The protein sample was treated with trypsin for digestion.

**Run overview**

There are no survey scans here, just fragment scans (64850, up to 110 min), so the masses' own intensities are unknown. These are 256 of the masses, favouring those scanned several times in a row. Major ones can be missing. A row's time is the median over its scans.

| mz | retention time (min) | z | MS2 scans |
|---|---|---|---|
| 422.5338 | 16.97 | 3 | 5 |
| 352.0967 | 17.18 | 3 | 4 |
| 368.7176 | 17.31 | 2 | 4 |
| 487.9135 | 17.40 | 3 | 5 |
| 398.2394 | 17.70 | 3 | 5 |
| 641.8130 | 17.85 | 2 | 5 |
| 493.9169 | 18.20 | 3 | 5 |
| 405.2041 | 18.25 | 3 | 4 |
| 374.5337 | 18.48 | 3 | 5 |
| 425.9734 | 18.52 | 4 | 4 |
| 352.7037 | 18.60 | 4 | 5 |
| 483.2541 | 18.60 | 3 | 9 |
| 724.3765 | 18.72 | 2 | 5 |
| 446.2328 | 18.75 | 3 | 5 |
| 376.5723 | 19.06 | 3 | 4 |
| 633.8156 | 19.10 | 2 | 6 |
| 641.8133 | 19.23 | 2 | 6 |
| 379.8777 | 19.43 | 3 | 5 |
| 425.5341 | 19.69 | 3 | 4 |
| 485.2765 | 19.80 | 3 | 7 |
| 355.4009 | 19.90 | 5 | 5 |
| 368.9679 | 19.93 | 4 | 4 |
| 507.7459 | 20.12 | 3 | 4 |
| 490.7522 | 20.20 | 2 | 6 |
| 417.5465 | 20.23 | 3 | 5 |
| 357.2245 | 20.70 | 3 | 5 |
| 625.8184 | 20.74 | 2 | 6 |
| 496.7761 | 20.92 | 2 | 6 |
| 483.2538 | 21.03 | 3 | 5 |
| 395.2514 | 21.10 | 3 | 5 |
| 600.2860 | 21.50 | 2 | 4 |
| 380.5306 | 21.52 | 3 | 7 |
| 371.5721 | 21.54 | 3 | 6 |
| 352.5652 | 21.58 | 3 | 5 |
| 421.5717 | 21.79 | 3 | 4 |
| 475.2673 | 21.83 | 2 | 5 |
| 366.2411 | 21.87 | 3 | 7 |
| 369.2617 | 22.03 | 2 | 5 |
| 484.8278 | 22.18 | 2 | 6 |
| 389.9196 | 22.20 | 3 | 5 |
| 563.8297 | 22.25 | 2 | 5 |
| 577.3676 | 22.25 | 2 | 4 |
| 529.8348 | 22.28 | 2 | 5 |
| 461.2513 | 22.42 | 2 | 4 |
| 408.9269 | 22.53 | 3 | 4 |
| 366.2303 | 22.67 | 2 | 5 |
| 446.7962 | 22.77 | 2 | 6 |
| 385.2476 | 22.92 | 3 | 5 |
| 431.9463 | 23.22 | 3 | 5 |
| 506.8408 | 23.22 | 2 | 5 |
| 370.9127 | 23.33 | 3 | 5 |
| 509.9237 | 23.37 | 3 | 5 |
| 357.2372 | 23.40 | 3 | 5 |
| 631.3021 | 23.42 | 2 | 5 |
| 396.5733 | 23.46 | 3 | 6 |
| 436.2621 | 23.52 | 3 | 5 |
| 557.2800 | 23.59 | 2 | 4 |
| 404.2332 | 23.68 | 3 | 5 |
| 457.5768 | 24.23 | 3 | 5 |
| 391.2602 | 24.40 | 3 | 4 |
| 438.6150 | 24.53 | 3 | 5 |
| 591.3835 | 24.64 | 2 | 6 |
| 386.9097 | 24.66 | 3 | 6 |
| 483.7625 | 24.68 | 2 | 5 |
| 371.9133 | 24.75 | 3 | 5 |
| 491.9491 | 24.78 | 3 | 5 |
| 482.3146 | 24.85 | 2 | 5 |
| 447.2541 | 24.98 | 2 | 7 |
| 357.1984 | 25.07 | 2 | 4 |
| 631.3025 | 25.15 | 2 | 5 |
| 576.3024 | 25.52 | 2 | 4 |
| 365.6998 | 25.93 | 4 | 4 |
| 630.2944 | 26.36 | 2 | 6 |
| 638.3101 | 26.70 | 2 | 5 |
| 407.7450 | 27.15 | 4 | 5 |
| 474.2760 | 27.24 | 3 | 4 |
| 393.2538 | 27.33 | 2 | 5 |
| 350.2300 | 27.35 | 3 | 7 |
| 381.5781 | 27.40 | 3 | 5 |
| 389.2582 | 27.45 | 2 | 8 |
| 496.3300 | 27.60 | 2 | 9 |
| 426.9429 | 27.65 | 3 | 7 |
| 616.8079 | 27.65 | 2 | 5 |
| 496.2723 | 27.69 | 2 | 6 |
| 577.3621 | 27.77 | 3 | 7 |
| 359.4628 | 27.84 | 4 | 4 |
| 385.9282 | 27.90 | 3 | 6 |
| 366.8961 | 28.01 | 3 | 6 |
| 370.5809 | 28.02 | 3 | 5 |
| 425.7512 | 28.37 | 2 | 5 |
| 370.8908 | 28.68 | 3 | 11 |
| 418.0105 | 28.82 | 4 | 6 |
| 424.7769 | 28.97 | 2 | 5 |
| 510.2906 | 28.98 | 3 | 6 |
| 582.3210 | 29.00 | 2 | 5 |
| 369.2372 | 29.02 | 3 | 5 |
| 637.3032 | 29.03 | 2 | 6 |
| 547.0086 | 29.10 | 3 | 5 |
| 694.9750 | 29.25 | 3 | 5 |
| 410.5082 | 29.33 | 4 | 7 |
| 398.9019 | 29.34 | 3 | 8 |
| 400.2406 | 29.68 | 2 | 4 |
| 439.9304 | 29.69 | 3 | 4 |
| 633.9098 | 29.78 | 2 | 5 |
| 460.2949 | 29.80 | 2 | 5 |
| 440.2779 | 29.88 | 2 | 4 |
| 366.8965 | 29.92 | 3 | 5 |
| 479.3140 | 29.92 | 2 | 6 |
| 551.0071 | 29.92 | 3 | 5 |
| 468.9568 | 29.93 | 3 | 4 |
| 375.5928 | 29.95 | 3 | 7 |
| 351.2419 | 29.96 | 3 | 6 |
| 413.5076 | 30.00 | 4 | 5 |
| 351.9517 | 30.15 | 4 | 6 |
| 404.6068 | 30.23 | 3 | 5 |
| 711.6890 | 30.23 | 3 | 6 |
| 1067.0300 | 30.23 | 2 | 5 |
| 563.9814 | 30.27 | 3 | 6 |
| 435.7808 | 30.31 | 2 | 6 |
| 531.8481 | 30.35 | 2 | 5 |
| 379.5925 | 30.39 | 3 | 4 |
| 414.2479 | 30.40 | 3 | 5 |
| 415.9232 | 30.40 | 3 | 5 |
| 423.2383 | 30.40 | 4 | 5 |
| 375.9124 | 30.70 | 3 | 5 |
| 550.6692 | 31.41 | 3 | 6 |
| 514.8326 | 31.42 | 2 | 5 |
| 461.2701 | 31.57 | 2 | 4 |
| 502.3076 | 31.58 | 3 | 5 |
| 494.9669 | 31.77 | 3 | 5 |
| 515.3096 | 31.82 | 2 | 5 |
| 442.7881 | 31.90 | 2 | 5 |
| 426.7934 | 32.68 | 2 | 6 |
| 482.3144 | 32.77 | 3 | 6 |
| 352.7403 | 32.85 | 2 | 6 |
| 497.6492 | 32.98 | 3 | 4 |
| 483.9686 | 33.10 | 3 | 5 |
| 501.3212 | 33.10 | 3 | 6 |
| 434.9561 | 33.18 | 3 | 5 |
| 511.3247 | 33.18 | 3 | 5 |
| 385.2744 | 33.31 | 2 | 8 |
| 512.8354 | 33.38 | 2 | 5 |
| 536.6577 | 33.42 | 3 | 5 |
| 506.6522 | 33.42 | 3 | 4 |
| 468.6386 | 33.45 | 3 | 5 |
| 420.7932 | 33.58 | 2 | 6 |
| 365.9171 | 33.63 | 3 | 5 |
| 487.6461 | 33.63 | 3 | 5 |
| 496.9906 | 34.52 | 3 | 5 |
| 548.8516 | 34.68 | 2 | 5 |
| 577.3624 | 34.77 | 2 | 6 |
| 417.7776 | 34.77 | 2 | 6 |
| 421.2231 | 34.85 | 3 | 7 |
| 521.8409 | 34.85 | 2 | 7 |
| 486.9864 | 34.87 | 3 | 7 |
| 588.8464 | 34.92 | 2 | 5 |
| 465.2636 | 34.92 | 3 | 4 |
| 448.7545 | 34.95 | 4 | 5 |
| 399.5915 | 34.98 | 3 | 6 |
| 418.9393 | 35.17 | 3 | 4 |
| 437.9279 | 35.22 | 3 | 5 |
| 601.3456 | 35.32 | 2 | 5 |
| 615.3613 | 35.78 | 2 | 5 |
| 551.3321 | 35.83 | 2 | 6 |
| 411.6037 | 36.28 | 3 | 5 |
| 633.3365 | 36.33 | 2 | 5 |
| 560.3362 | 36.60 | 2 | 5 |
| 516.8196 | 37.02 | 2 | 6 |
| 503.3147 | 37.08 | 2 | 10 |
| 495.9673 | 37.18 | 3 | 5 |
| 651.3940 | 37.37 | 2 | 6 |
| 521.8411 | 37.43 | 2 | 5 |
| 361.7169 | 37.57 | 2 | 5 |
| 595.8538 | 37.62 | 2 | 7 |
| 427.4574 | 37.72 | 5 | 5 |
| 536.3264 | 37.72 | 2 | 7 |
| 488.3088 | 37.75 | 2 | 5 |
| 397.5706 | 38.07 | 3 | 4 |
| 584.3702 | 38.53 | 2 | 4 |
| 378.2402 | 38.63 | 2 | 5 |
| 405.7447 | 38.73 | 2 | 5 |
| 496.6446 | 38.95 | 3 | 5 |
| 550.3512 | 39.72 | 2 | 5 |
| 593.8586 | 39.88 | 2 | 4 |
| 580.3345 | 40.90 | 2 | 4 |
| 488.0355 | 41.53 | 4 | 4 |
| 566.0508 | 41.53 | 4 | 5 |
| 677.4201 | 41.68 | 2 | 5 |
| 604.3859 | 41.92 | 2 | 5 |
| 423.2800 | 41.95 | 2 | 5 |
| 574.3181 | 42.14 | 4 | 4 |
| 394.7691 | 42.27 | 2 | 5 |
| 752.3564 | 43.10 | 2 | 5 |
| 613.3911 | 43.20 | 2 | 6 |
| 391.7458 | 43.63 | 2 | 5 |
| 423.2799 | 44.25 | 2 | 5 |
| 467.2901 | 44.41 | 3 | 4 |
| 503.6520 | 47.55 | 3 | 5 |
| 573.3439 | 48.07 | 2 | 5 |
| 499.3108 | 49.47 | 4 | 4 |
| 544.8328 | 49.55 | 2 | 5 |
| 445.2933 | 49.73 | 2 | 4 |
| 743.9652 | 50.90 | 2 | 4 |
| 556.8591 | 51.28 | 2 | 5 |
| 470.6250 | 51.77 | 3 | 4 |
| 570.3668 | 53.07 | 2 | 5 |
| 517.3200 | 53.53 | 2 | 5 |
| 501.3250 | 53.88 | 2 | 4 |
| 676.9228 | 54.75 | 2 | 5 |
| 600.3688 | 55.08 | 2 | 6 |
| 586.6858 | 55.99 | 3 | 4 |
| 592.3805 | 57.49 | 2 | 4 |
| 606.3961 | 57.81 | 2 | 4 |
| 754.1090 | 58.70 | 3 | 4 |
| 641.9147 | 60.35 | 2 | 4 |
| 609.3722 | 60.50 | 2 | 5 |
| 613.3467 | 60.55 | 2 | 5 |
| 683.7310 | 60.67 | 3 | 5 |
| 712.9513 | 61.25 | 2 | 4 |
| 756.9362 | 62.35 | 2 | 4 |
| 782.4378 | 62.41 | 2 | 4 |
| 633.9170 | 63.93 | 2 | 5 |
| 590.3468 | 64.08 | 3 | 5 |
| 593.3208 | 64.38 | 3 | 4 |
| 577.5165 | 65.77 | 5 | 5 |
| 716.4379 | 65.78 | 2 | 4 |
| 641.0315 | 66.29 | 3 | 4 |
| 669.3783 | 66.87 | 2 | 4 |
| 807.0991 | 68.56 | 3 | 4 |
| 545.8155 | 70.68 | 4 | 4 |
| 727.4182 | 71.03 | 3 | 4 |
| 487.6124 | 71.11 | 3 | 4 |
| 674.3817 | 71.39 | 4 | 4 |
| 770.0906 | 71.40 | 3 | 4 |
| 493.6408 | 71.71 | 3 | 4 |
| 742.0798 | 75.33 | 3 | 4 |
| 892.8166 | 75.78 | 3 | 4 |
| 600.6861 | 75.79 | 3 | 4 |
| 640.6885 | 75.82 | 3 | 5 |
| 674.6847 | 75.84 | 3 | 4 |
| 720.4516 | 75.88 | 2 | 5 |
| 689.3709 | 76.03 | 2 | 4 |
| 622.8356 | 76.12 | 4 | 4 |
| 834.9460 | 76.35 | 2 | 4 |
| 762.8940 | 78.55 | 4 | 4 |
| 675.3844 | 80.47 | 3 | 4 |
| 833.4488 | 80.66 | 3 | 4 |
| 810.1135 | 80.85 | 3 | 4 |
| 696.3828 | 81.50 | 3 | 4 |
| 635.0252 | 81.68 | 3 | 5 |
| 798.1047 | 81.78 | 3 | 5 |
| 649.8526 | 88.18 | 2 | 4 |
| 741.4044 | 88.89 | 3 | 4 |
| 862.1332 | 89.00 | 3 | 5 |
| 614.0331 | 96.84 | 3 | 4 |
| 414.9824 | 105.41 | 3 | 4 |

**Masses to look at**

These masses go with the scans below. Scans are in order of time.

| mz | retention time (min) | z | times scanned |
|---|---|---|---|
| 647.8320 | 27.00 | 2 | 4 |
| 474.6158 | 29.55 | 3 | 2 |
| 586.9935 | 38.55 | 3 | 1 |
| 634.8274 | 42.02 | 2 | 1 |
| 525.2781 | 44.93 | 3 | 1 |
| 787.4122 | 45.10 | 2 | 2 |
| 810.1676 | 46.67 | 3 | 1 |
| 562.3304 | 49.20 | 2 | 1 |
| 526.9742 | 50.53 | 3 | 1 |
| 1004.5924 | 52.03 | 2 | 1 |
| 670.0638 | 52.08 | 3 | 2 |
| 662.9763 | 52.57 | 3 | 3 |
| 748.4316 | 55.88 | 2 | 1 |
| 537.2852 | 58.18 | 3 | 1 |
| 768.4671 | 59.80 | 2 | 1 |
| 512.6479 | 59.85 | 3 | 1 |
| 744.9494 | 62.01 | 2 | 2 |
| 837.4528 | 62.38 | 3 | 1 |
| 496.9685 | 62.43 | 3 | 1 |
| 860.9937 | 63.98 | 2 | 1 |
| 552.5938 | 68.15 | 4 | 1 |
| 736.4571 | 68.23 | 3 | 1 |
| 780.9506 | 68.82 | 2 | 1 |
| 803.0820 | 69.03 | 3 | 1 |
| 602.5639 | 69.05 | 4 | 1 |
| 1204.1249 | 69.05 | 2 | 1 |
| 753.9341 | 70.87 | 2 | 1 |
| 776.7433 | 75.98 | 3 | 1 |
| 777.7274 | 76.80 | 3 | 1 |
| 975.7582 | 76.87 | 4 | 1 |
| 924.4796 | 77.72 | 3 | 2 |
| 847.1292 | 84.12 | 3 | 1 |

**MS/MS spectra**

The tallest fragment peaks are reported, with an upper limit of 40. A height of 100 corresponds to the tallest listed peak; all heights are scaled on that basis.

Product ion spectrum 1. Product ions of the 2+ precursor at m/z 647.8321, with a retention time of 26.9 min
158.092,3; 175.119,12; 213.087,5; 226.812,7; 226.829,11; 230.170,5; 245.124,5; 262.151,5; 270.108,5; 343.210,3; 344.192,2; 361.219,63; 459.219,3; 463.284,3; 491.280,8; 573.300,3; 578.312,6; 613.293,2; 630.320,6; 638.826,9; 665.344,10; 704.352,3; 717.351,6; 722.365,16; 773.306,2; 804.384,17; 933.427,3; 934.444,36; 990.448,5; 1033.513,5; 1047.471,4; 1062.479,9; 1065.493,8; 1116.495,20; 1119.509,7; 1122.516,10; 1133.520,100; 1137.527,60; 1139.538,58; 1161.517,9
Best hit: [+304.2071]-GESSGPDVSR, 99%
Assigned peaks:
- 158.09: y1-NH3
- 175.12: y1
- 213.09: int. PD
- 245.12: y2-NH3
- 262.15: y2
- 270.11: int. GPD
- 343.21: y3-H2O
- 344.19: y3-NH3
- 361.22: y3
- 459.22: y4-NH3
- 463.28: a2
- 491.28: b2
- 573.30: y5
- 578.31: b3
- 613.29: y6-NH3
- 630.32: y6
- 638.83: precursor-H2O++
- 665.34: b4
- 704.35: b5-H2O
- 717.35: y7
- 722.37: b5
- 804.38: y8
- 933.43: y9
- 934.44: b7
- 1033.51: b8

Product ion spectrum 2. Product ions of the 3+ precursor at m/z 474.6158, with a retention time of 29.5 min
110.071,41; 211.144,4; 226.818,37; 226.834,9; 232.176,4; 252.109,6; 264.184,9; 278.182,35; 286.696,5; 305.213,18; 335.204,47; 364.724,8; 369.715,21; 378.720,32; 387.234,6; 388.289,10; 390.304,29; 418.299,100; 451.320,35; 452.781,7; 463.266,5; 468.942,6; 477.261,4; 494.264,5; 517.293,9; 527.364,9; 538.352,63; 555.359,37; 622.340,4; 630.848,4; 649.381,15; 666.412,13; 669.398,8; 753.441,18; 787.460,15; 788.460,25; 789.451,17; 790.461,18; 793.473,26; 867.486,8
Best hit: [+304.2071]-IHNSQSK[+304.2071], 99%
Assigned peaks:
- 110.07: imm. H
- 252.11: int. HN
- 278.18: b2++
- 305.21: whole tag
- 335.20: b3++
- 369.72: b4-H2O++
- 378.72: b4++
- 390.30: a1
- 418.30: b1
- 451.32: y1
- 468.94: precursor-NH3+++
- 477.26: b6-H2O++
- 494.26: y6-NH3++
- 527.36: a2
- 538.35: y2
- 555.36: b2
- 649.38: y3-NH3
- 666.41: y3
- 669.40: b3
- 753.44: y4
- 867.49: y5

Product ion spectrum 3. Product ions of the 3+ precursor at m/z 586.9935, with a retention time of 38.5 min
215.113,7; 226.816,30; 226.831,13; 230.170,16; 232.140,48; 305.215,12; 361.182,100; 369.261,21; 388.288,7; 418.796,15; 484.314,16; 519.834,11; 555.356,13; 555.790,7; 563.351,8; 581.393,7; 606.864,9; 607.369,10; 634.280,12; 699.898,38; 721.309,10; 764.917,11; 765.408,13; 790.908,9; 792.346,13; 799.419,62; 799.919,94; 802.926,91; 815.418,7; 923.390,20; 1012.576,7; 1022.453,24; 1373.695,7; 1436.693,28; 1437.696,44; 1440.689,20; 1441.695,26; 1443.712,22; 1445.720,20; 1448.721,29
Best hit: [+304.2071]-K[+304.2071]VMASSADEGR, 99%
Assigned peaks:
- 215.11: y2-NH3
- 232.14: y2
- 305.22: whole tag
- 361.18: y3
- 369.26: b1++
- 418.80: b2++
- 484.31: b3++
- 519.83: b4++
- 563.35: b5++
- 606.86: b6++
- 607.37: b6++ 13C
- 634.28: y6
- 699.90: b8++
- 721.31: y7
- 792.35: y8
- 923.39: y9
- 1022.45: y10

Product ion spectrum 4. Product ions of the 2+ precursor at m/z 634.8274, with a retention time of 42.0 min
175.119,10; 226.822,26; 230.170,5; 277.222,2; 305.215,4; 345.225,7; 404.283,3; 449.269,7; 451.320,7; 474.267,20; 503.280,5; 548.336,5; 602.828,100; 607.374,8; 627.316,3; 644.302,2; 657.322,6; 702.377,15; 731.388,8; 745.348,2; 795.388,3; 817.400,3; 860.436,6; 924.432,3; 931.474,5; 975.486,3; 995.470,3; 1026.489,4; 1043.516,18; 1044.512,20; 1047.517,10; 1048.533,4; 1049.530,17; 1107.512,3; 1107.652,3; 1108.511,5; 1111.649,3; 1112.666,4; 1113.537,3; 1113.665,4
Best hit: [+304.2071]-M[+15.9949]DIDEAVR, 99%
Assigned peaks:
- 175.12: y1
- 305.22: whole tag
- 345.23: y3
- 474.27: y4
- 503.28: b2-CH4SO
- 602.83: precursor-CH4SO++
- 702.38: y6
- 731.39: b4-CH4SO
- 795.39: b4
- 817.40: y7
- 860.44: b5-CH4SO
- 924.43: b5
- 931.47: b6-CH4SO
- 995.47: b6

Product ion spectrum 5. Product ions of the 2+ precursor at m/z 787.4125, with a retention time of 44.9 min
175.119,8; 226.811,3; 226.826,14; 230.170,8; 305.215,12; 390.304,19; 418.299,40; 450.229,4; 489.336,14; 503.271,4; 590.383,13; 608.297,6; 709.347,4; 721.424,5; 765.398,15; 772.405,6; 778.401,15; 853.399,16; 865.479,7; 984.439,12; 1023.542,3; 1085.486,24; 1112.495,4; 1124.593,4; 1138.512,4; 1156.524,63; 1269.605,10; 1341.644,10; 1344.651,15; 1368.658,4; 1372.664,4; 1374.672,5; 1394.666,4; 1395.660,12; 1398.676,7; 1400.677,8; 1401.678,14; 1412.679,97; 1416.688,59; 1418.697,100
Best hit: [+304.2071]-IATMGSTGTSSTR, 99%
Assigned peaks:
- 175.12: y1
- 305.22: whole tag
- 390.30: a1
- 418.30: b1
- 450.23: y4
- 489.34: b2
- 590.38: b3
- 608.30: y6
- 709.35: y7
- 721.42: b4
- 778.40: precursor-H2O++
- 853.40: y9
- 865.48: b6
- 984.44: y10
- 1023.54: b8
- 1085.49: y11
- 1124.59: b9
- 1138.51: y12-H2O
- 1156.52: y12

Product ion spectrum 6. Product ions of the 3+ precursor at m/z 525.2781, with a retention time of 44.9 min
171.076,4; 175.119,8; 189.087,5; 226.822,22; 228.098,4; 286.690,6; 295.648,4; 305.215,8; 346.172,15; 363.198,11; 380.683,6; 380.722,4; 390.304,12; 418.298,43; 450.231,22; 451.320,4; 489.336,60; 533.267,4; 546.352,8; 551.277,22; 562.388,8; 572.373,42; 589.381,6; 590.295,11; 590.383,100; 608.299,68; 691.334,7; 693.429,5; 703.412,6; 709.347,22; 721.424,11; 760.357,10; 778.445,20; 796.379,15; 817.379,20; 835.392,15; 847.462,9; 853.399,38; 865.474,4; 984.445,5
The same neutral mass as scan 5, at another charge and at about the same time. The peaks in common include that scan's b4, b6, y1, y4, y6, y7, y9 and y10.
Best hit: [+304.2071]-IATMGSTGTSSTR, 99%
Assigned peaks:
- 171.08: int. ST-H2O
- 175.12: y1
- 189.09: int. ST
- 295.65: y6-H2O++
- 305.22: whole tag
- 346.17: y3-NH3
- 363.20: y3
- 390.30: a1
- 418.30: b1
- 450.23: y4
- 489.34: b2
- 533.27: y5-H2O
- 551.28: y5
- 562.39: a3
- 572.37: b3-H2O
- 590.30: y6-H2O
- 590.38: b3
- 608.30: y6
- 691.33: y7-H2O
- 693.43: a4
- 703.41: b4-H2O
- 709.35: y7
- 721.42: b4
- 778.45: b5
- 796.38: y8
- 835.39: y9-H2O
- 847.46: b6-H2O
- 853.40: y9
- 865.47: b6
- 984.45: y10

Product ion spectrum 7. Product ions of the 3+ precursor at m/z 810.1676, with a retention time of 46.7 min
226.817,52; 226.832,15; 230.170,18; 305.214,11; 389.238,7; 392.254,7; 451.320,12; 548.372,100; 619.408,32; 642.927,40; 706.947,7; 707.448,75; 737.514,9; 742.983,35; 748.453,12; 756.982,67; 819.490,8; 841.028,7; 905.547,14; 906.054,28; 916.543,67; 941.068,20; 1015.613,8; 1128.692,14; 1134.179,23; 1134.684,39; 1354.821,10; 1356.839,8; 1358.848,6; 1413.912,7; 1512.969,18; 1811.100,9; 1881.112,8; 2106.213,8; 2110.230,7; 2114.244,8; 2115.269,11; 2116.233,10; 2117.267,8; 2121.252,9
Best hit: [+304.2071]-K[+304.2071]K[+304.2071]DEVPAEAPK[+304.2071], 99%
Assigned peaks:
- 305.21: whole tag
- 451.32: y1
- 548.37: y2
- 619.41: y3
- 642.93: b3++
- 707.45: b4++
- 737.51: b1
- 748.45: y4
- 756.98: b5++
- 819.49: y5
- 841.03: b7++
- 905.55: b8++
- 906.05: b8++ 13C
- 916.54: y6
- 941.07: b9++
- 1015.61: y7
- 1512.97: b5
- 1881.11: b9

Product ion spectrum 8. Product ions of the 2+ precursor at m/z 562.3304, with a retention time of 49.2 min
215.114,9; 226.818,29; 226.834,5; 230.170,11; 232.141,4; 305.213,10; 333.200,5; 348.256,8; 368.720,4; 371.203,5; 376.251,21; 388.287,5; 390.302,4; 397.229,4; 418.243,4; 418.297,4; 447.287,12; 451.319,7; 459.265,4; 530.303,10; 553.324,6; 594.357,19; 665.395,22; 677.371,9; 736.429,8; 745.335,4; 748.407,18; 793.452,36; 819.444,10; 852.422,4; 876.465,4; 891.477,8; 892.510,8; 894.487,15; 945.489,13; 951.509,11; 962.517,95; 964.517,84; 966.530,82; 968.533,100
Best hit: [+304.2071]-AAFAAGVGR, 99%
Assigned peaks:
- 215.11: y2-NH3
- 232.14: y2
- 305.21: whole tag
- 348.26: a1
- 371.20: y4-NH3
- 376.25: b1
- 447.29: b2
- 459.27: y5
- 530.30: y6
- 553.32: precursor-H2O++
- 594.36: b3
- 665.40: b4
- 677.37: y7
- 736.43: b5
- 748.41: y8
- 793.45: b6
- 892.51: b7

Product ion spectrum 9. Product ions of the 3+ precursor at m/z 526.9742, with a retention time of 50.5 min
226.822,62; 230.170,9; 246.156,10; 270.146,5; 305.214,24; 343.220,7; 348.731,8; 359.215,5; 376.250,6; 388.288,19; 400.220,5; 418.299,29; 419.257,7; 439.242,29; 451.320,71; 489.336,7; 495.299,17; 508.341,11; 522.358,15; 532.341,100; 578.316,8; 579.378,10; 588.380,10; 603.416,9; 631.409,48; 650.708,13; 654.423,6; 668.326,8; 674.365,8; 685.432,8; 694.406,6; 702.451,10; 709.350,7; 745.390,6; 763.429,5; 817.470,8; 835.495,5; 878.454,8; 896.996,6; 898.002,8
Best hit: unknown

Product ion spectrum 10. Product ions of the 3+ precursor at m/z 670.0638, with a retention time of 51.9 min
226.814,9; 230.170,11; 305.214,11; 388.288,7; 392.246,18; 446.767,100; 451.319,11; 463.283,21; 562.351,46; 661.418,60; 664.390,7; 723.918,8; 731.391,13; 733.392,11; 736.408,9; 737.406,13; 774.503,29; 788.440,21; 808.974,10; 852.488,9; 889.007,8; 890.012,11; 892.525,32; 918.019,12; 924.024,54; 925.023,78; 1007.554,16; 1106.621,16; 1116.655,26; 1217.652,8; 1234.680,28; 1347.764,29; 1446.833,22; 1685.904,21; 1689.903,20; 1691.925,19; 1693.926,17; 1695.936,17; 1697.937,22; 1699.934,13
Best hit: [+304.2071]-SAVVIQVDGNNRK[+304.2071], 99%
Assigned peaks:
- 305.21: whole tag
- 392.25: b1
- 446.77: y5++
- 451.32: y1
- 463.28: b2
- 562.35: b3
- 661.42: b4
- 664.39: precursor-NH3+++
- 723.92: y10++
- 774.50: b5
- 808.97: y12++
- 892.53: y5
- 1007.55: y6
- 1106.62: y7
- 1116.66: b8
- 1217.65: y8-NH3
- 1234.68: y8
- 1347.76: y9
- 1446.83: y10

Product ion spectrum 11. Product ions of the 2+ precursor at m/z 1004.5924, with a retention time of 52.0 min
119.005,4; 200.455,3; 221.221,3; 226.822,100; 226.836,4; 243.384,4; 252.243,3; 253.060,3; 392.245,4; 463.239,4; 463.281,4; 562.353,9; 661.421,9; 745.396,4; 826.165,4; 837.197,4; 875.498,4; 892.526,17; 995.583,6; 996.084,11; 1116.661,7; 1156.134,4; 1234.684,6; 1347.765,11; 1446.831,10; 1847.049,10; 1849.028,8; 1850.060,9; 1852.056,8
Same neutral mass as scan 10, in a different charge state and at about the same time. Recurring here: that scan's b2, b3, b4, b8, y5, y8, y9 and y10.
Best hit: [+304.2071]-SAVVIQVDGNNRK[+304.2071], 99%
Assigned peaks:
- 392.25: b1
- 463.28: b2
- 562.35: b3
- 661.42: b4
- 875.50: y5-NH3
- 892.53: y5
- 995.58: precursor-H2O++
- 996.08: precursor-NH3++
- 1116.66: b8
- 1234.68: y8
- 1347.77: y9
- 1446.83: y10

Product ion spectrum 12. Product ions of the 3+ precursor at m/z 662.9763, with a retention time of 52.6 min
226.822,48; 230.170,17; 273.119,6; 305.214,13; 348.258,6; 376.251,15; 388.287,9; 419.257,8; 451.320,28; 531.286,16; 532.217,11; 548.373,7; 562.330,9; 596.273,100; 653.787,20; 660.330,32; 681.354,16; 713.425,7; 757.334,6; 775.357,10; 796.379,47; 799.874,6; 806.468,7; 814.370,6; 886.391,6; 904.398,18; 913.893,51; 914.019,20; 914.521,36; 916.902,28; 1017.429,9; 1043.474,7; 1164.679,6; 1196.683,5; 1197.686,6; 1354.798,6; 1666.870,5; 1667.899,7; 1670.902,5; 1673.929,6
Best hit: [+304.2071]-NFDN[+0.9840]MREDEGLADR, 99%
Assigned peaks:
- 273.12: y2-NH3
- 305.21: whole tag
- 419.26: b1
- 531.29: y5
- 532.22: int. N[+0.9840]MRE
- 596.27: y10++
- 653.79: y11++
- 660.33: y6
- 681.35: b3
- 757.33: b10++
- 775.36: y7
- 796.38: b4
- 886.39: y8-H2O
- 904.40: y8
- 1043.47: y9-NH3

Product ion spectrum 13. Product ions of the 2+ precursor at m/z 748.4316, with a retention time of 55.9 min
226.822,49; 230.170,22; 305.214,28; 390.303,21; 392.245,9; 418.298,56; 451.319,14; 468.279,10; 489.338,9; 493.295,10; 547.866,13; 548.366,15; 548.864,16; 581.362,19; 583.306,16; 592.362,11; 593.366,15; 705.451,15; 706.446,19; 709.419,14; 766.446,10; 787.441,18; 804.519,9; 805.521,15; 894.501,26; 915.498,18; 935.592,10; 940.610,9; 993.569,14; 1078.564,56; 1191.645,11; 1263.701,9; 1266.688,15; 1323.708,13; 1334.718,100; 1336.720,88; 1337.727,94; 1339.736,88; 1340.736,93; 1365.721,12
Best hit: [+304.2071]-LYQGQVTNLR, 65%; alternatively [+304.2071]-IYQGQVTNLR, 35%
Assigned peaks (best match):
- 305.21: whole tag
- 390.30: a1
- 418.30: b1
- 581.36: b2
- 709.42: b3
- 766.45: b4
- 787.44: y7
- 894.50: b5
- 915.50: y8
- 993.57: b6
- 1078.56: y9

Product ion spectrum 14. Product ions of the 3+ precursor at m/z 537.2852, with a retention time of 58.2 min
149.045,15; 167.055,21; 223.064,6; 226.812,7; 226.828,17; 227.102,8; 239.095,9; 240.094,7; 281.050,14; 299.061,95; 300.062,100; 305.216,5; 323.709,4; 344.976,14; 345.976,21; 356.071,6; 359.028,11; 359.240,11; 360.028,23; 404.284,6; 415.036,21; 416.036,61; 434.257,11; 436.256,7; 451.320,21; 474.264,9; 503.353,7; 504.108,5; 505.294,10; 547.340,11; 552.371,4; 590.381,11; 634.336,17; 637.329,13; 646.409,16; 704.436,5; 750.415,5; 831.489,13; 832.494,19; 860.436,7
Best hit: [+304.2071]-EAEPEIYN[+0.9840]AIR, 90%
Assigned peaks:
- 305.22: whole tag
- 359.24: y3
- 434.26: b1
- 474.26: y4
- 505.29: b2
- 634.34: b3
- 637.33: y5
- 750.42: y6
- 860.44: b5

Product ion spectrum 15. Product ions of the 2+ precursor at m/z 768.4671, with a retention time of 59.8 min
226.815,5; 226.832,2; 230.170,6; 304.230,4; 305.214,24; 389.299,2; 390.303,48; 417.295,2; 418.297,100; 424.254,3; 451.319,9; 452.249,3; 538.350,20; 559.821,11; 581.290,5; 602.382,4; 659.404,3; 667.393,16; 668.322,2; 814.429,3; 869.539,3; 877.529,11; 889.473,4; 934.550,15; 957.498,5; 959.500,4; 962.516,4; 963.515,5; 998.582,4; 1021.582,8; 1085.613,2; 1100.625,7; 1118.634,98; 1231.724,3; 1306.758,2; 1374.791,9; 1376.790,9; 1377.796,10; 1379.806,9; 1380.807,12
Best hit: [+304.2071]-IPSGPIESK[+304.2071], 99%
Assigned peaks:
- 305.21: whole tag
- 390.30: a1
- 418.30: b1
- 451.32: y1
- 452.25: int. PSGPI
- 538.35: y2
- 559.82: y8++
- 581.29: int. PSGPIE
- 602.38: b3
- 659.40: b4
- 667.39: y3
- 869.54: b6
- 877.53: y5
- 934.55: y6
- 998.58: b7
- 1021.58: y7
- 1085.61: b8
- 1100.63: y8-H2O
- 1118.63: y8

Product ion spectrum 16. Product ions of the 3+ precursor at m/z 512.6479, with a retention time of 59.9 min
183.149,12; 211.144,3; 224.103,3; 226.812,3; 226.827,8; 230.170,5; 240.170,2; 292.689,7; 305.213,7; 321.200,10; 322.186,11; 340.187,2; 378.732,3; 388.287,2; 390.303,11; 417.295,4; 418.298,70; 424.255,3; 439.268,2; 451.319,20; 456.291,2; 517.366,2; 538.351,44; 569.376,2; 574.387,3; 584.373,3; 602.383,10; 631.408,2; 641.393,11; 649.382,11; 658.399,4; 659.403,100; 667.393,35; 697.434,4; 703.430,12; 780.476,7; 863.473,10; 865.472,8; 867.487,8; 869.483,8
Same neutral mass as scan 15, in a different charge state and at about the same time. Recurring here: scan 15's b1, b3, b4, y1, y2 and y3.
Best hit: [+304.2071]-IPSGPIESK[+304.2071], 99%
Assigned peaks:
- 183.15: int. PI-CO
- 211.14: int. PI
- 305.21: whole tag
- 340.19: int. PIE
- 390.30: a1
- 418.30: b1
- 439.27: y5++
- 451.32: y1
- 538.35: y2
- 574.39: a3
- 584.37: b3-H2O
- 602.38: b3
- 631.41: a4
- 641.39: b4-H2O
- 649.38: y3-H2O
- 659.40: b4
- 667.39: y3
- 780.48: y4

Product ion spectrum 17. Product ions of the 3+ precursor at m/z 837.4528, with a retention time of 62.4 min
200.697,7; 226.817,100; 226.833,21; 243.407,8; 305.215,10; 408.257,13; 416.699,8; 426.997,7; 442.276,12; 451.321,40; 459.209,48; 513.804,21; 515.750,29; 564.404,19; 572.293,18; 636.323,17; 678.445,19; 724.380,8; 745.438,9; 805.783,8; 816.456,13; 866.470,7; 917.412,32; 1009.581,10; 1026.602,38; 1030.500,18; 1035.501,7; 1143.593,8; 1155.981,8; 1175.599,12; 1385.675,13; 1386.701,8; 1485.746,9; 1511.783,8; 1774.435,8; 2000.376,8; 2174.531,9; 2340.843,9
Best hit: [+304.2071]-HNMDDILQNVPNHNIK[+304.2071], 99%
Assigned peaks:
- 305.22: whole tag
- 408.26: y4++
- 442.28: b1
- 451.32: y1
- 459.21: b5++
- 513.80: y6++
- 515.75: b6++
- 564.40: y2
- 572.29: b7++
- 636.32: b8++
- 678.45: y3
- 917.41: b5
- 1009.58: y6-NH3
- 1026.60: y6
- 1030.50: b6
- 1385.68: b9

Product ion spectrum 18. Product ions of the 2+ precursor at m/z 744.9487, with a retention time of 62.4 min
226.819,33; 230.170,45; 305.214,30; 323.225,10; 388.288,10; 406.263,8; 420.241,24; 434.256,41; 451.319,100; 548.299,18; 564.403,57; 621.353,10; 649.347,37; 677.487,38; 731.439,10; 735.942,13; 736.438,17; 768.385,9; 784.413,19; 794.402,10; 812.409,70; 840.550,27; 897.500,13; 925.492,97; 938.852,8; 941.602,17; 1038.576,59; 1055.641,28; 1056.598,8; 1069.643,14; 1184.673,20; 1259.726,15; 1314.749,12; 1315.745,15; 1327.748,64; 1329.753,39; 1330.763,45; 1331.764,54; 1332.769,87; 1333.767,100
Best hit: [+304.2071]-ENTYLLK[+304.2071], 99%
Assigned peaks:
- 305.21: whole tag
- 406.26: a1
- 434.26: b1
- 451.32: y1
- 548.30: b2
- 564.40: y2
- 621.35: a3
- 649.35: b3
- 677.49: y3
- 735.94: precursor-H2O++
- 736.44: precursor-NH3++
- 784.41: a4
- 794.40: b4-H2O
- 812.41: b4
- 840.55: y4
- 897.50: a5
- 925.49: b5
- 941.60: y5
- 1038.58: b6
- 1055.64: y6

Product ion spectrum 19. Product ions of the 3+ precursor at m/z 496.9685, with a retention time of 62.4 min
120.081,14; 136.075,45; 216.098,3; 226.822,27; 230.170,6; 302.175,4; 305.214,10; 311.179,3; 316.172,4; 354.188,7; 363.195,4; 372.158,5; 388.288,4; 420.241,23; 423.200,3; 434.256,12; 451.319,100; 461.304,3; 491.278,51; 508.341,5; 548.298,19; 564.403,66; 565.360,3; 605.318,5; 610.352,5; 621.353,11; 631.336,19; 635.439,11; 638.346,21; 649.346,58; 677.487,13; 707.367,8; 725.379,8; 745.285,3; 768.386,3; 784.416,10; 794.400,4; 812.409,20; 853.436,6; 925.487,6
The same neutral mass as scan 18, in a different charge state and at about the same time. Shared peaks include that scan's b1, b2, b3, b4, b5, y1, y2 and y3.
Best hit: [+304.2071]-ENTYLLK[+304.2071], 99%
Assigned peaks:
- 136.08: imm. Y
- 216.10: int. NT
- 305.21: whole tag
- 434.26: b1
- 451.32: y1
- 548.30: b2
- 564.40: y2
- 621.35: a3
- 631.34: b3-H2O
- 649.35: b3
- 677.49: y3
- 784.42: a4
- 794.40: b4-H2O
- 812.41: b4
- 925.49: b5

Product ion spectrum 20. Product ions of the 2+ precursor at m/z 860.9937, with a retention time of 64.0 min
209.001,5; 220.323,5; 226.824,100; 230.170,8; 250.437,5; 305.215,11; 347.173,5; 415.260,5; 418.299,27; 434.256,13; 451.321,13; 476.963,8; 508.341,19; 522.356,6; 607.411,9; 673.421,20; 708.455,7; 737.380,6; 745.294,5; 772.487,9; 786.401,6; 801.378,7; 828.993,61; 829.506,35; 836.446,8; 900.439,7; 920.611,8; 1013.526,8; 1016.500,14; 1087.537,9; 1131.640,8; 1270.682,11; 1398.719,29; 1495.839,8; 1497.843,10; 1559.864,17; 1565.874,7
Best hit: [+304.2071]-EM[+15.9949]GYVLTVGK[+304.2071], 99%
Assigned peaks:
- 305.22: whole tag
- 434.26: b1
- 451.32: y1
- 508.34: y2
- 607.41: y3
- 708.46: y4
- 737.38: b4-CH4SO
- 801.38: b4
- 828.99: precursor-CH4SO++
- 836.45: b5-CH4SO
- 900.44: b5
- 920.61: y6
- 1013.53: b6
- 1270.68: b9

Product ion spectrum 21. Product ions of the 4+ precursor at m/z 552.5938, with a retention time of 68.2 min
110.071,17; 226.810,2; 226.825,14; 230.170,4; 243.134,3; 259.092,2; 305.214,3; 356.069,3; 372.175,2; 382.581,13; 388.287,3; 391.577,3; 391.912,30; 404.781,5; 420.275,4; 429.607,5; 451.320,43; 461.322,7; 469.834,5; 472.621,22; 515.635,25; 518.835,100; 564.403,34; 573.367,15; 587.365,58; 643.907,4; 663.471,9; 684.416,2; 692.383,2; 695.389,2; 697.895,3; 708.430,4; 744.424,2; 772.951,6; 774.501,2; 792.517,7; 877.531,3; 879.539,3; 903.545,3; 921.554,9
Best hit: [+304.2071]-K[+304.2071]ALDHIEEVIK[+304.2071], 99%
Assigned peaks:
- 110.07: imm. H
- 243.13: int. IE
- 259.09: int. EE
- 305.21: whole tag
- 372.18: int. IEE
- 391.91: b5+++
- 404.78: b2++
- 429.61: b6+++
- 451.32: y1
- 461.32: b3++
- 472.62: b7+++
- 515.64: b8+++
- 518.84: b4++
- 564.40: y2
- 587.37: b5++
- 643.91: b6++
- 663.47: y3
- 708.43: b7++
- 772.95: b8++
- 774.50: y4-H2O
- 792.52: y4
- 903.55: y5-H2O
- 921.55: y5

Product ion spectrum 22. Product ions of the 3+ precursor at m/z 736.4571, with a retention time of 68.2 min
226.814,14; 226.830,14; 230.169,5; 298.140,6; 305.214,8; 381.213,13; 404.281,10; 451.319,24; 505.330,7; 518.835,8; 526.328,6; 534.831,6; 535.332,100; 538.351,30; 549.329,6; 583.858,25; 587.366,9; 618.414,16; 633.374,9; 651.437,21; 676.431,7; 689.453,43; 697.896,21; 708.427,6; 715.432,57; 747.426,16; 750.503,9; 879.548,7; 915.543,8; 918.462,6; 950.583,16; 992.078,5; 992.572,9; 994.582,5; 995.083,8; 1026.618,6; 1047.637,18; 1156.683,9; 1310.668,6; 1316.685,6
The same neutral mass as scan 21, in a different charge state and at about the same time. Shared peaks include scan 21's b4++, b5++, b7++ and y1.
Best hit: [+304.2071]-K[+304.2071]ALDHIEEVIK[+304.2071], 90%
Assigned peaks:
- 305.21: whole tag
- 451.32: y1
- 518.84: b4++
- 587.37: b5++
- 708.43: b7++
- 1156.68: b5-NH3

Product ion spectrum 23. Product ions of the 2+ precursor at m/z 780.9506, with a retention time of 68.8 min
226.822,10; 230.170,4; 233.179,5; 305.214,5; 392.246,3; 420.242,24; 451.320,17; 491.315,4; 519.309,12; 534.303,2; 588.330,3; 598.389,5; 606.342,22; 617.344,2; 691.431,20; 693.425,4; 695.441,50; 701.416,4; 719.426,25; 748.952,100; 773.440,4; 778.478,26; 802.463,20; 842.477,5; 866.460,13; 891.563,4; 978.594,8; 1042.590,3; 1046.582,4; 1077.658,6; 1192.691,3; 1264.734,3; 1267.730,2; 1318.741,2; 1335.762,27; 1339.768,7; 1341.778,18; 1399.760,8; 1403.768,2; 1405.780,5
Best hit: [+304.2071]-DVSIM[+15.9949]PFK[+304.2071], 99%
Assigned peaks:
- 305.21: whole tag
- 392.25: a1
- 420.24: b1
- 451.32: y1
- 491.32: a2
- 519.31: b2
- 588.33: b3-H2O
- 598.39: y2
- 606.34: b3
- 691.43: a4
- 695.44: y3
- 701.42: b4-H2O
- 719.43: b4
- 748.95: precursor-CH4SO++
- 778.48: y4-CH4SO
- 802.46: b5-CH4SO
- 842.48: y4
- 866.46: b5
- 891.56: y5-CH4SO
- 978.59: y6-CH4SO
- 1042.59: y6
- 1046.58: b7-CH4SO
- 1077.66: y7-CH4SO

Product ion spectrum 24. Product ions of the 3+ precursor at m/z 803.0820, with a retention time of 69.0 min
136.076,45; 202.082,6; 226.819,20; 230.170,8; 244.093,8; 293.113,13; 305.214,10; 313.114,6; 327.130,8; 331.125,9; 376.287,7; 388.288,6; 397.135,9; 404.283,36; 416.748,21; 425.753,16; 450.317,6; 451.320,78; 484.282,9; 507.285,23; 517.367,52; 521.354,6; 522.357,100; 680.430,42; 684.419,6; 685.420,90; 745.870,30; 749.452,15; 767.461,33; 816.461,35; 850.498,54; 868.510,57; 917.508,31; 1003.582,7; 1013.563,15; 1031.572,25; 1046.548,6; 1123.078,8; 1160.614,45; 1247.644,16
Best hit: [+304.2071]-VIYSTYESNETMYAK[+304.2071], 99%
Assigned peaks:
- 136.08: imm. Y
- 202.08: int. SN
- 244.09: int. NE
- 293.11: int. YE
- 305.21: whole tag
- 313.11: int. ESN-H2O
- 331.13: int. ESN
- 376.29: a1
- 404.28: b1
- 451.32: y1
- 517.37: b2
- 522.36: y2
- 680.43: b3
- 685.42: y3
- 749.45: b4-H2O
- 767.46: b4
- 816.46: y4
- 850.50: b5-H2O
- 868.51: b5
- 917.51: y5
- 1003.58: a6
- 1013.56: b6-H2O
- 1031.57: b6
- 1046.55: y6
- 1160.61: b7
- 1247.64: b8

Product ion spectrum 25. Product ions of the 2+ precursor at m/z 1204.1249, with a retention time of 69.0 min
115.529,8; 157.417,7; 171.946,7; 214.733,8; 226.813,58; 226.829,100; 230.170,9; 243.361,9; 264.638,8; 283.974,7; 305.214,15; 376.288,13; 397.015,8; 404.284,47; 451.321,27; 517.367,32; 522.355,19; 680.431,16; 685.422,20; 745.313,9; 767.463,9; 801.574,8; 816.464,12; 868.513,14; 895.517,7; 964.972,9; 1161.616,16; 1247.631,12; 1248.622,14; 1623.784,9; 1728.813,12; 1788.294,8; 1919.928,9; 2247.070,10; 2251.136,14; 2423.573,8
The same neutral mass as scan 24, at another charge and at about the same time. The peaks in common include that scan's b2, b3, b4, b5, y1, y2, y3 and y4.
Best hit: [+304.2071]-VIYSTYESNETMYAK[+304.2071], 99%
Assigned peaks:
- 305.21: whole tag
- 376.29: a1
- 404.28: b1
- 451.32: y1
- 517.37: b2
- 522.36: y2
- 680.43: b3
- 685.42: y3
- 767.46: b4
- 816.46: y4
- 868.51: b5

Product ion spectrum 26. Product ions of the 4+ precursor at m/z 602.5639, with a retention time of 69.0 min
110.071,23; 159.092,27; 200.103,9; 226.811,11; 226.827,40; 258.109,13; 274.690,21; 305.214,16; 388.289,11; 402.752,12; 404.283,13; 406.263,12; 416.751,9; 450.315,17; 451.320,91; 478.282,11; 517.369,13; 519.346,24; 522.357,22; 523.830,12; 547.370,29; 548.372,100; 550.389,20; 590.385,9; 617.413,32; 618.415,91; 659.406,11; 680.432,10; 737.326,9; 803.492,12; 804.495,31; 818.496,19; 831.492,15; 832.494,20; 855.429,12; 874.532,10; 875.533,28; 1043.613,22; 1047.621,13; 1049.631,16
Same neutral mass as scan 24, at another charge and at about the same time. The peaks in common include scan 24's b1, b2, b3, y1 and y2.
Best hit: [+304.2071]-VIYSTYESNETMYAK[+304.2071], 90%
Assigned peaks:
- 305.21: whole tag
- 404.28: b1
- 451.32: y1
- 517.37: b2
- 522.36: y2
- 680.43: b3

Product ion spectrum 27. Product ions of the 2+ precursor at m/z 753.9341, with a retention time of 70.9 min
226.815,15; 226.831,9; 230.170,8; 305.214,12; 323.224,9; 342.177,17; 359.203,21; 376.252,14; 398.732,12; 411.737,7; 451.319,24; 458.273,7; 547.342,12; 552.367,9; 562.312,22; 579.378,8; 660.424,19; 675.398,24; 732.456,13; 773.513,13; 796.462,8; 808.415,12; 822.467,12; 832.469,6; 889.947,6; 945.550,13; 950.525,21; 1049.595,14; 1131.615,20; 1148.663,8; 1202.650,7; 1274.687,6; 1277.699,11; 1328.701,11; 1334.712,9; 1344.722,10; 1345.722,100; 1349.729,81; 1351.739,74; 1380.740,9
Best hit: [+304.2071]-AGEIFQVVPSR, 99%
Assigned peaks:
- 305.21: whole tag
- 342.18: y3-NH3
- 359.20: y3
- 376.25: b1
- 458.27: y4
- 562.31: b3
- 675.40: b4
- 822.47: b5
- 832.47: y7
- 945.55: y8
- 950.53: b6
- 1049.60: b7
- 1131.62: y10
- 1148.66: b8

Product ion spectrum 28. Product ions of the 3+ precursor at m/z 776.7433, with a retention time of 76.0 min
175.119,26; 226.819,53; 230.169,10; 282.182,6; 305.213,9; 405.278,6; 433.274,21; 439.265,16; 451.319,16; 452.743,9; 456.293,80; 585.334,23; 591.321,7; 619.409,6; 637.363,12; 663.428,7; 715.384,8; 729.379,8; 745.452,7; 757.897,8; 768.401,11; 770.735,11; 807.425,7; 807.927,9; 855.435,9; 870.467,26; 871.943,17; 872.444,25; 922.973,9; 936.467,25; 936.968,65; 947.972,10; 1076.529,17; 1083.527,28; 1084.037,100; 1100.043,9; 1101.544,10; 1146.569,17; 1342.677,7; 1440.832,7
Best hit: [+304.2071]-QFGMSIGRFEGVEEPLAR via the M+1 peak, 99%
Assigned peaks:
- 175.12: y1
- 282.18: int. PLA
- 305.21: whole tag
- 405.28: a1
- 433.27: b1
- 439.27: y4-NH3
- 456.29: y4
- 585.33: y5
- 591.32: b8++
- 637.36: b3
- 729.38: b10++
- 757.90: b11++
- 768.40: b4
- 770.74: precursor-NH3+++
- 807.43: b12++
- 807.93: b12++ 13C
- 855.44: b5
- 870.47: y8
- 871.94: b13++
- 872.44: b13++ 13C
- 936.47: b14++
- 936.97: b14++ 13C
- 947.97: y17++
- 1146.57: y10
- 1342.68: y12-NH3

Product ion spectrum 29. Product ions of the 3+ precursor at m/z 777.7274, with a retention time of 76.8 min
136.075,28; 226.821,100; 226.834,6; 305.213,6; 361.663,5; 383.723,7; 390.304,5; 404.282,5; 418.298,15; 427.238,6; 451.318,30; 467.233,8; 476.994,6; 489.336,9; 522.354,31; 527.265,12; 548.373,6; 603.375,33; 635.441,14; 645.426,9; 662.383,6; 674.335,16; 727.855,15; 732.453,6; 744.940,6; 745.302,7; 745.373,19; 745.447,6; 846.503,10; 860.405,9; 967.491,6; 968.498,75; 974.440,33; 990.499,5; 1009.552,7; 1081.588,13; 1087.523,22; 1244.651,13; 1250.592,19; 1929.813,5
Best hit: [+304.2071]-IANYSDIYINDAFGASHR, 99%
Assigned peaks:
- 136.08: imm. Y
- 305.21: whole tag
- 390.30: a1
- 418.30: b1
- 489.34: b2
- 527.27: y5
- 603.38: b3
- 674.34: y6
- 745.37: y7
- 860.41: y8
- 968.50: b6
- 974.44: y9
- 1081.59: b7
- 1087.52: y10
- 1244.65: b8
- 1250.59: y11

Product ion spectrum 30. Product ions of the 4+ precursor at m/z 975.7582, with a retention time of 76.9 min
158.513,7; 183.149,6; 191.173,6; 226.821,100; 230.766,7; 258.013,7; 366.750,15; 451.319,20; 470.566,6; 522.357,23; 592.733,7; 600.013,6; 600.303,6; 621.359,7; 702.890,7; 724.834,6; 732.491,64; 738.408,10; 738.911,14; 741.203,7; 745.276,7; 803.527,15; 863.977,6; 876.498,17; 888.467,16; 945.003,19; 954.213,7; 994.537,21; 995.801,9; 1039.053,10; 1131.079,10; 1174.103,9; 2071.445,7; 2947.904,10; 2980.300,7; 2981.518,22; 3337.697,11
Best hit: [+304.2071]-GANFDK[+304.2071]YAGQDIVSNASC[+57.0215]TTN[+0.9840]C[+57.0215]LAPLAK[+304.2071], 45%; alternatively [+304.2071]-GANFDK[+304.2071]YAGQDIVSN[+0.9840]ASC[+57.0215]TTNC[+57.0215]LAPLAK[+304.2071], 35%; alternatively [+304.2071]-GANFDK[+304.2071]YAGQDIVSNASC[+57.0215]TTNC[+57.0215]LAPLAK[+304.2071] via the M+1 peak, 5%
Assigned peaks (best match):
- 366.75: y4++
- 451.32: y1
- 522.36: y2
- 621.36: b6++
- 702.89: b7++
- 732.49: y4
- 738.41: b8++
- 738.91: b8++ 13C
- 803.53: y5
- 888.47: b11++
- 945.00: b12++
- 994.54: b13++
- 1174.10: b17++

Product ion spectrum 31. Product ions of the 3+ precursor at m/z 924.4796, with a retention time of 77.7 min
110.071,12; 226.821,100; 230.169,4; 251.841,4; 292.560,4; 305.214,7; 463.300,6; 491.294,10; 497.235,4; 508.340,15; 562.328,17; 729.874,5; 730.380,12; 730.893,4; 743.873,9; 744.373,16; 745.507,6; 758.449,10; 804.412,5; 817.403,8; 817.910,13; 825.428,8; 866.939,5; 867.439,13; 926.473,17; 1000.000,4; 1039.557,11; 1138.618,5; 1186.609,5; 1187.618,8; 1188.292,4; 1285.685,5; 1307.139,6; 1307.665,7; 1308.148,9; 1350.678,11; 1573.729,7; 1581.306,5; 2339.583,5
Best hit: [+304.2071]-WAPVGGADQYHFVLTSDDGK[+304.2071], 99%
Assigned peaks:
- 110.07: imm. H
- 305.21: whole tag
- 463.30: a1
- 491.29: b1
- 497.24: int. PVGGAD
- 508.34: y2
- 562.33: b2
- 743.87: b11++
- 744.37: b11++ 13C
- 758.45: b4
- 817.40: b12++
- 817.91: b12++ 13C
- 825.43: y5
- 866.94: b13++
- 926.47: y6
- 1039.56: y7
- 1138.62: y8
- 1186.61: b9
- 1285.69: y9

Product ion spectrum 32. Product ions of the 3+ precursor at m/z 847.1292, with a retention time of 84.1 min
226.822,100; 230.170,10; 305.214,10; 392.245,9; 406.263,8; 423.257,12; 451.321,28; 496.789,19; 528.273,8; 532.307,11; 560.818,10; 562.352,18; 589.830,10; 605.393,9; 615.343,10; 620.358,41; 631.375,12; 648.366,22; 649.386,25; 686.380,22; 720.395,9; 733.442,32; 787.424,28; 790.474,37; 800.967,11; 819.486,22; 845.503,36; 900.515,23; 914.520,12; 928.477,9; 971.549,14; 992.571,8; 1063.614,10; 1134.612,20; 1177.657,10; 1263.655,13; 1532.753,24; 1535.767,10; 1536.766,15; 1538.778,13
Best hit: [+304.2071]-TGVSPVFAGGVEYAITPEIATR, 99%
Assigned peaks:
- 305.21: whole tag
- 406.26: b1
- 562.35: b3
- 631.38: b4-H2O
- 649.39: b4
- 686.38: y6
- 787.42: y7
- 845.50: b6
- 900.52: y8
- 971.55: y9
- 992.57: b7
- 1063.61: b8
- 1134.61: y10
- 1177.66: b10
- 1263.66: y11

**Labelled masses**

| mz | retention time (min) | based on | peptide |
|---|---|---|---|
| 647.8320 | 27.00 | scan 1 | [+304.2071]-GESSGPDVSR |
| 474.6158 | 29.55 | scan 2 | [+304.2071]-IHNSQSK[+304.2071] |
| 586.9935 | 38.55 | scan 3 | [+304.2071]-K[+304.2071]VMASSADEGR |
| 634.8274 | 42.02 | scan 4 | [+304.2071]-M[+15.9949]DIDEAVR |
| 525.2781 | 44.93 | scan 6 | [+304.2071]-IATMGSTGTSSTR |
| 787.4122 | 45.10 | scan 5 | [+304.2071]-IATMGSTGTSSTR |
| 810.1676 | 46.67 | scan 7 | [+304.2071]-K[+304.2071]K[+304.2071]DEVPAEAPK[+304.2071] |
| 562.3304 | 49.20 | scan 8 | [+304.2071]-AAFAAGVGR |
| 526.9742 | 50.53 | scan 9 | unknown |
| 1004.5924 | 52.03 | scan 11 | [+304.2071]-SAVVIQVDGNNRK[+304.2071] |
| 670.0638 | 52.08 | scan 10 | [+304.2071]-SAVVIQVDGNNRK[+304.2071] |
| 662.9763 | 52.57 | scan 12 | [+304.2071]-NFDN[+0.9840]MREDEGLADR |
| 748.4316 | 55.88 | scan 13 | [+304.2071]-LYQGQVTNLR (I or L uncertain) |
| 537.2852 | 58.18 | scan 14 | [+304.2071]-EAEPEIYN[+0.9840]AIR |
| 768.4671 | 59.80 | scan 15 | [+304.2071]-IPSGPIESK[+304.2071] |
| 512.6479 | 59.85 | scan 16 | [+304.2071]-IPSGPIESK[+304.2071] |
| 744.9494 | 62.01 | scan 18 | [+304.2071]-ENTYLLK[+304.2071] |
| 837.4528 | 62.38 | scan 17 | [+304.2071]-HNMDDILQNVPNHNIK[+304.2071] |
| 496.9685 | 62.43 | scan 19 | [+304.2071]-ENTYLLK[+304.2071] |
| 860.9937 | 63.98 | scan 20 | [+304.2071]-EM[+15.9949]GYVLTVGK[+304.2071] |
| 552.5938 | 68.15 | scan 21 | [+304.2071]-K[+304.2071]ALDHIEEVIK[+304.2071] |
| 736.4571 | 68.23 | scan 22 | [+304.2071]-K[+304.2071]ALDHIEEVIK[+304.2071] |
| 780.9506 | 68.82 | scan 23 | [+304.2071]-DVSIM[+15.9949]PFK[+304.2071] |
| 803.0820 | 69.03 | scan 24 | [+304.2071]-VIYSTYESNETMYAK[+304.2071] |
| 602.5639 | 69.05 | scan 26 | [+304.2071]-VIYSTYESNETMYAK[+304.2071] |
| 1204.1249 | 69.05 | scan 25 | [+304.2071]-VIYSTYESNETMYAK[+304.2071] |
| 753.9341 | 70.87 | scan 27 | [+304.2071]-AGEIFQVVPSR |
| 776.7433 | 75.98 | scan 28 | [+304.2071]-QFGMSIGRFEGVEEPLAR via the M+1 peak |
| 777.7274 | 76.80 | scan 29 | [+304.2071]-IANYSDIYINDAFGASHR |
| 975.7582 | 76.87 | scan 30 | [+304.2071]-GANFDK[+304.2071]YAGQDIVSNASC[+57.0215]TTN[+0.9840]C[+57.0215]LAPLAK[+304.2071] (uncertain) |
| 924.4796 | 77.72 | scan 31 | [+304.2071]-WAPVGGADQYHFVLTSDDGK[+304.2071] |
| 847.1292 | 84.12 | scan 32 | [+304.2071]-TGVSPVFAGGVEYAITPEIATR |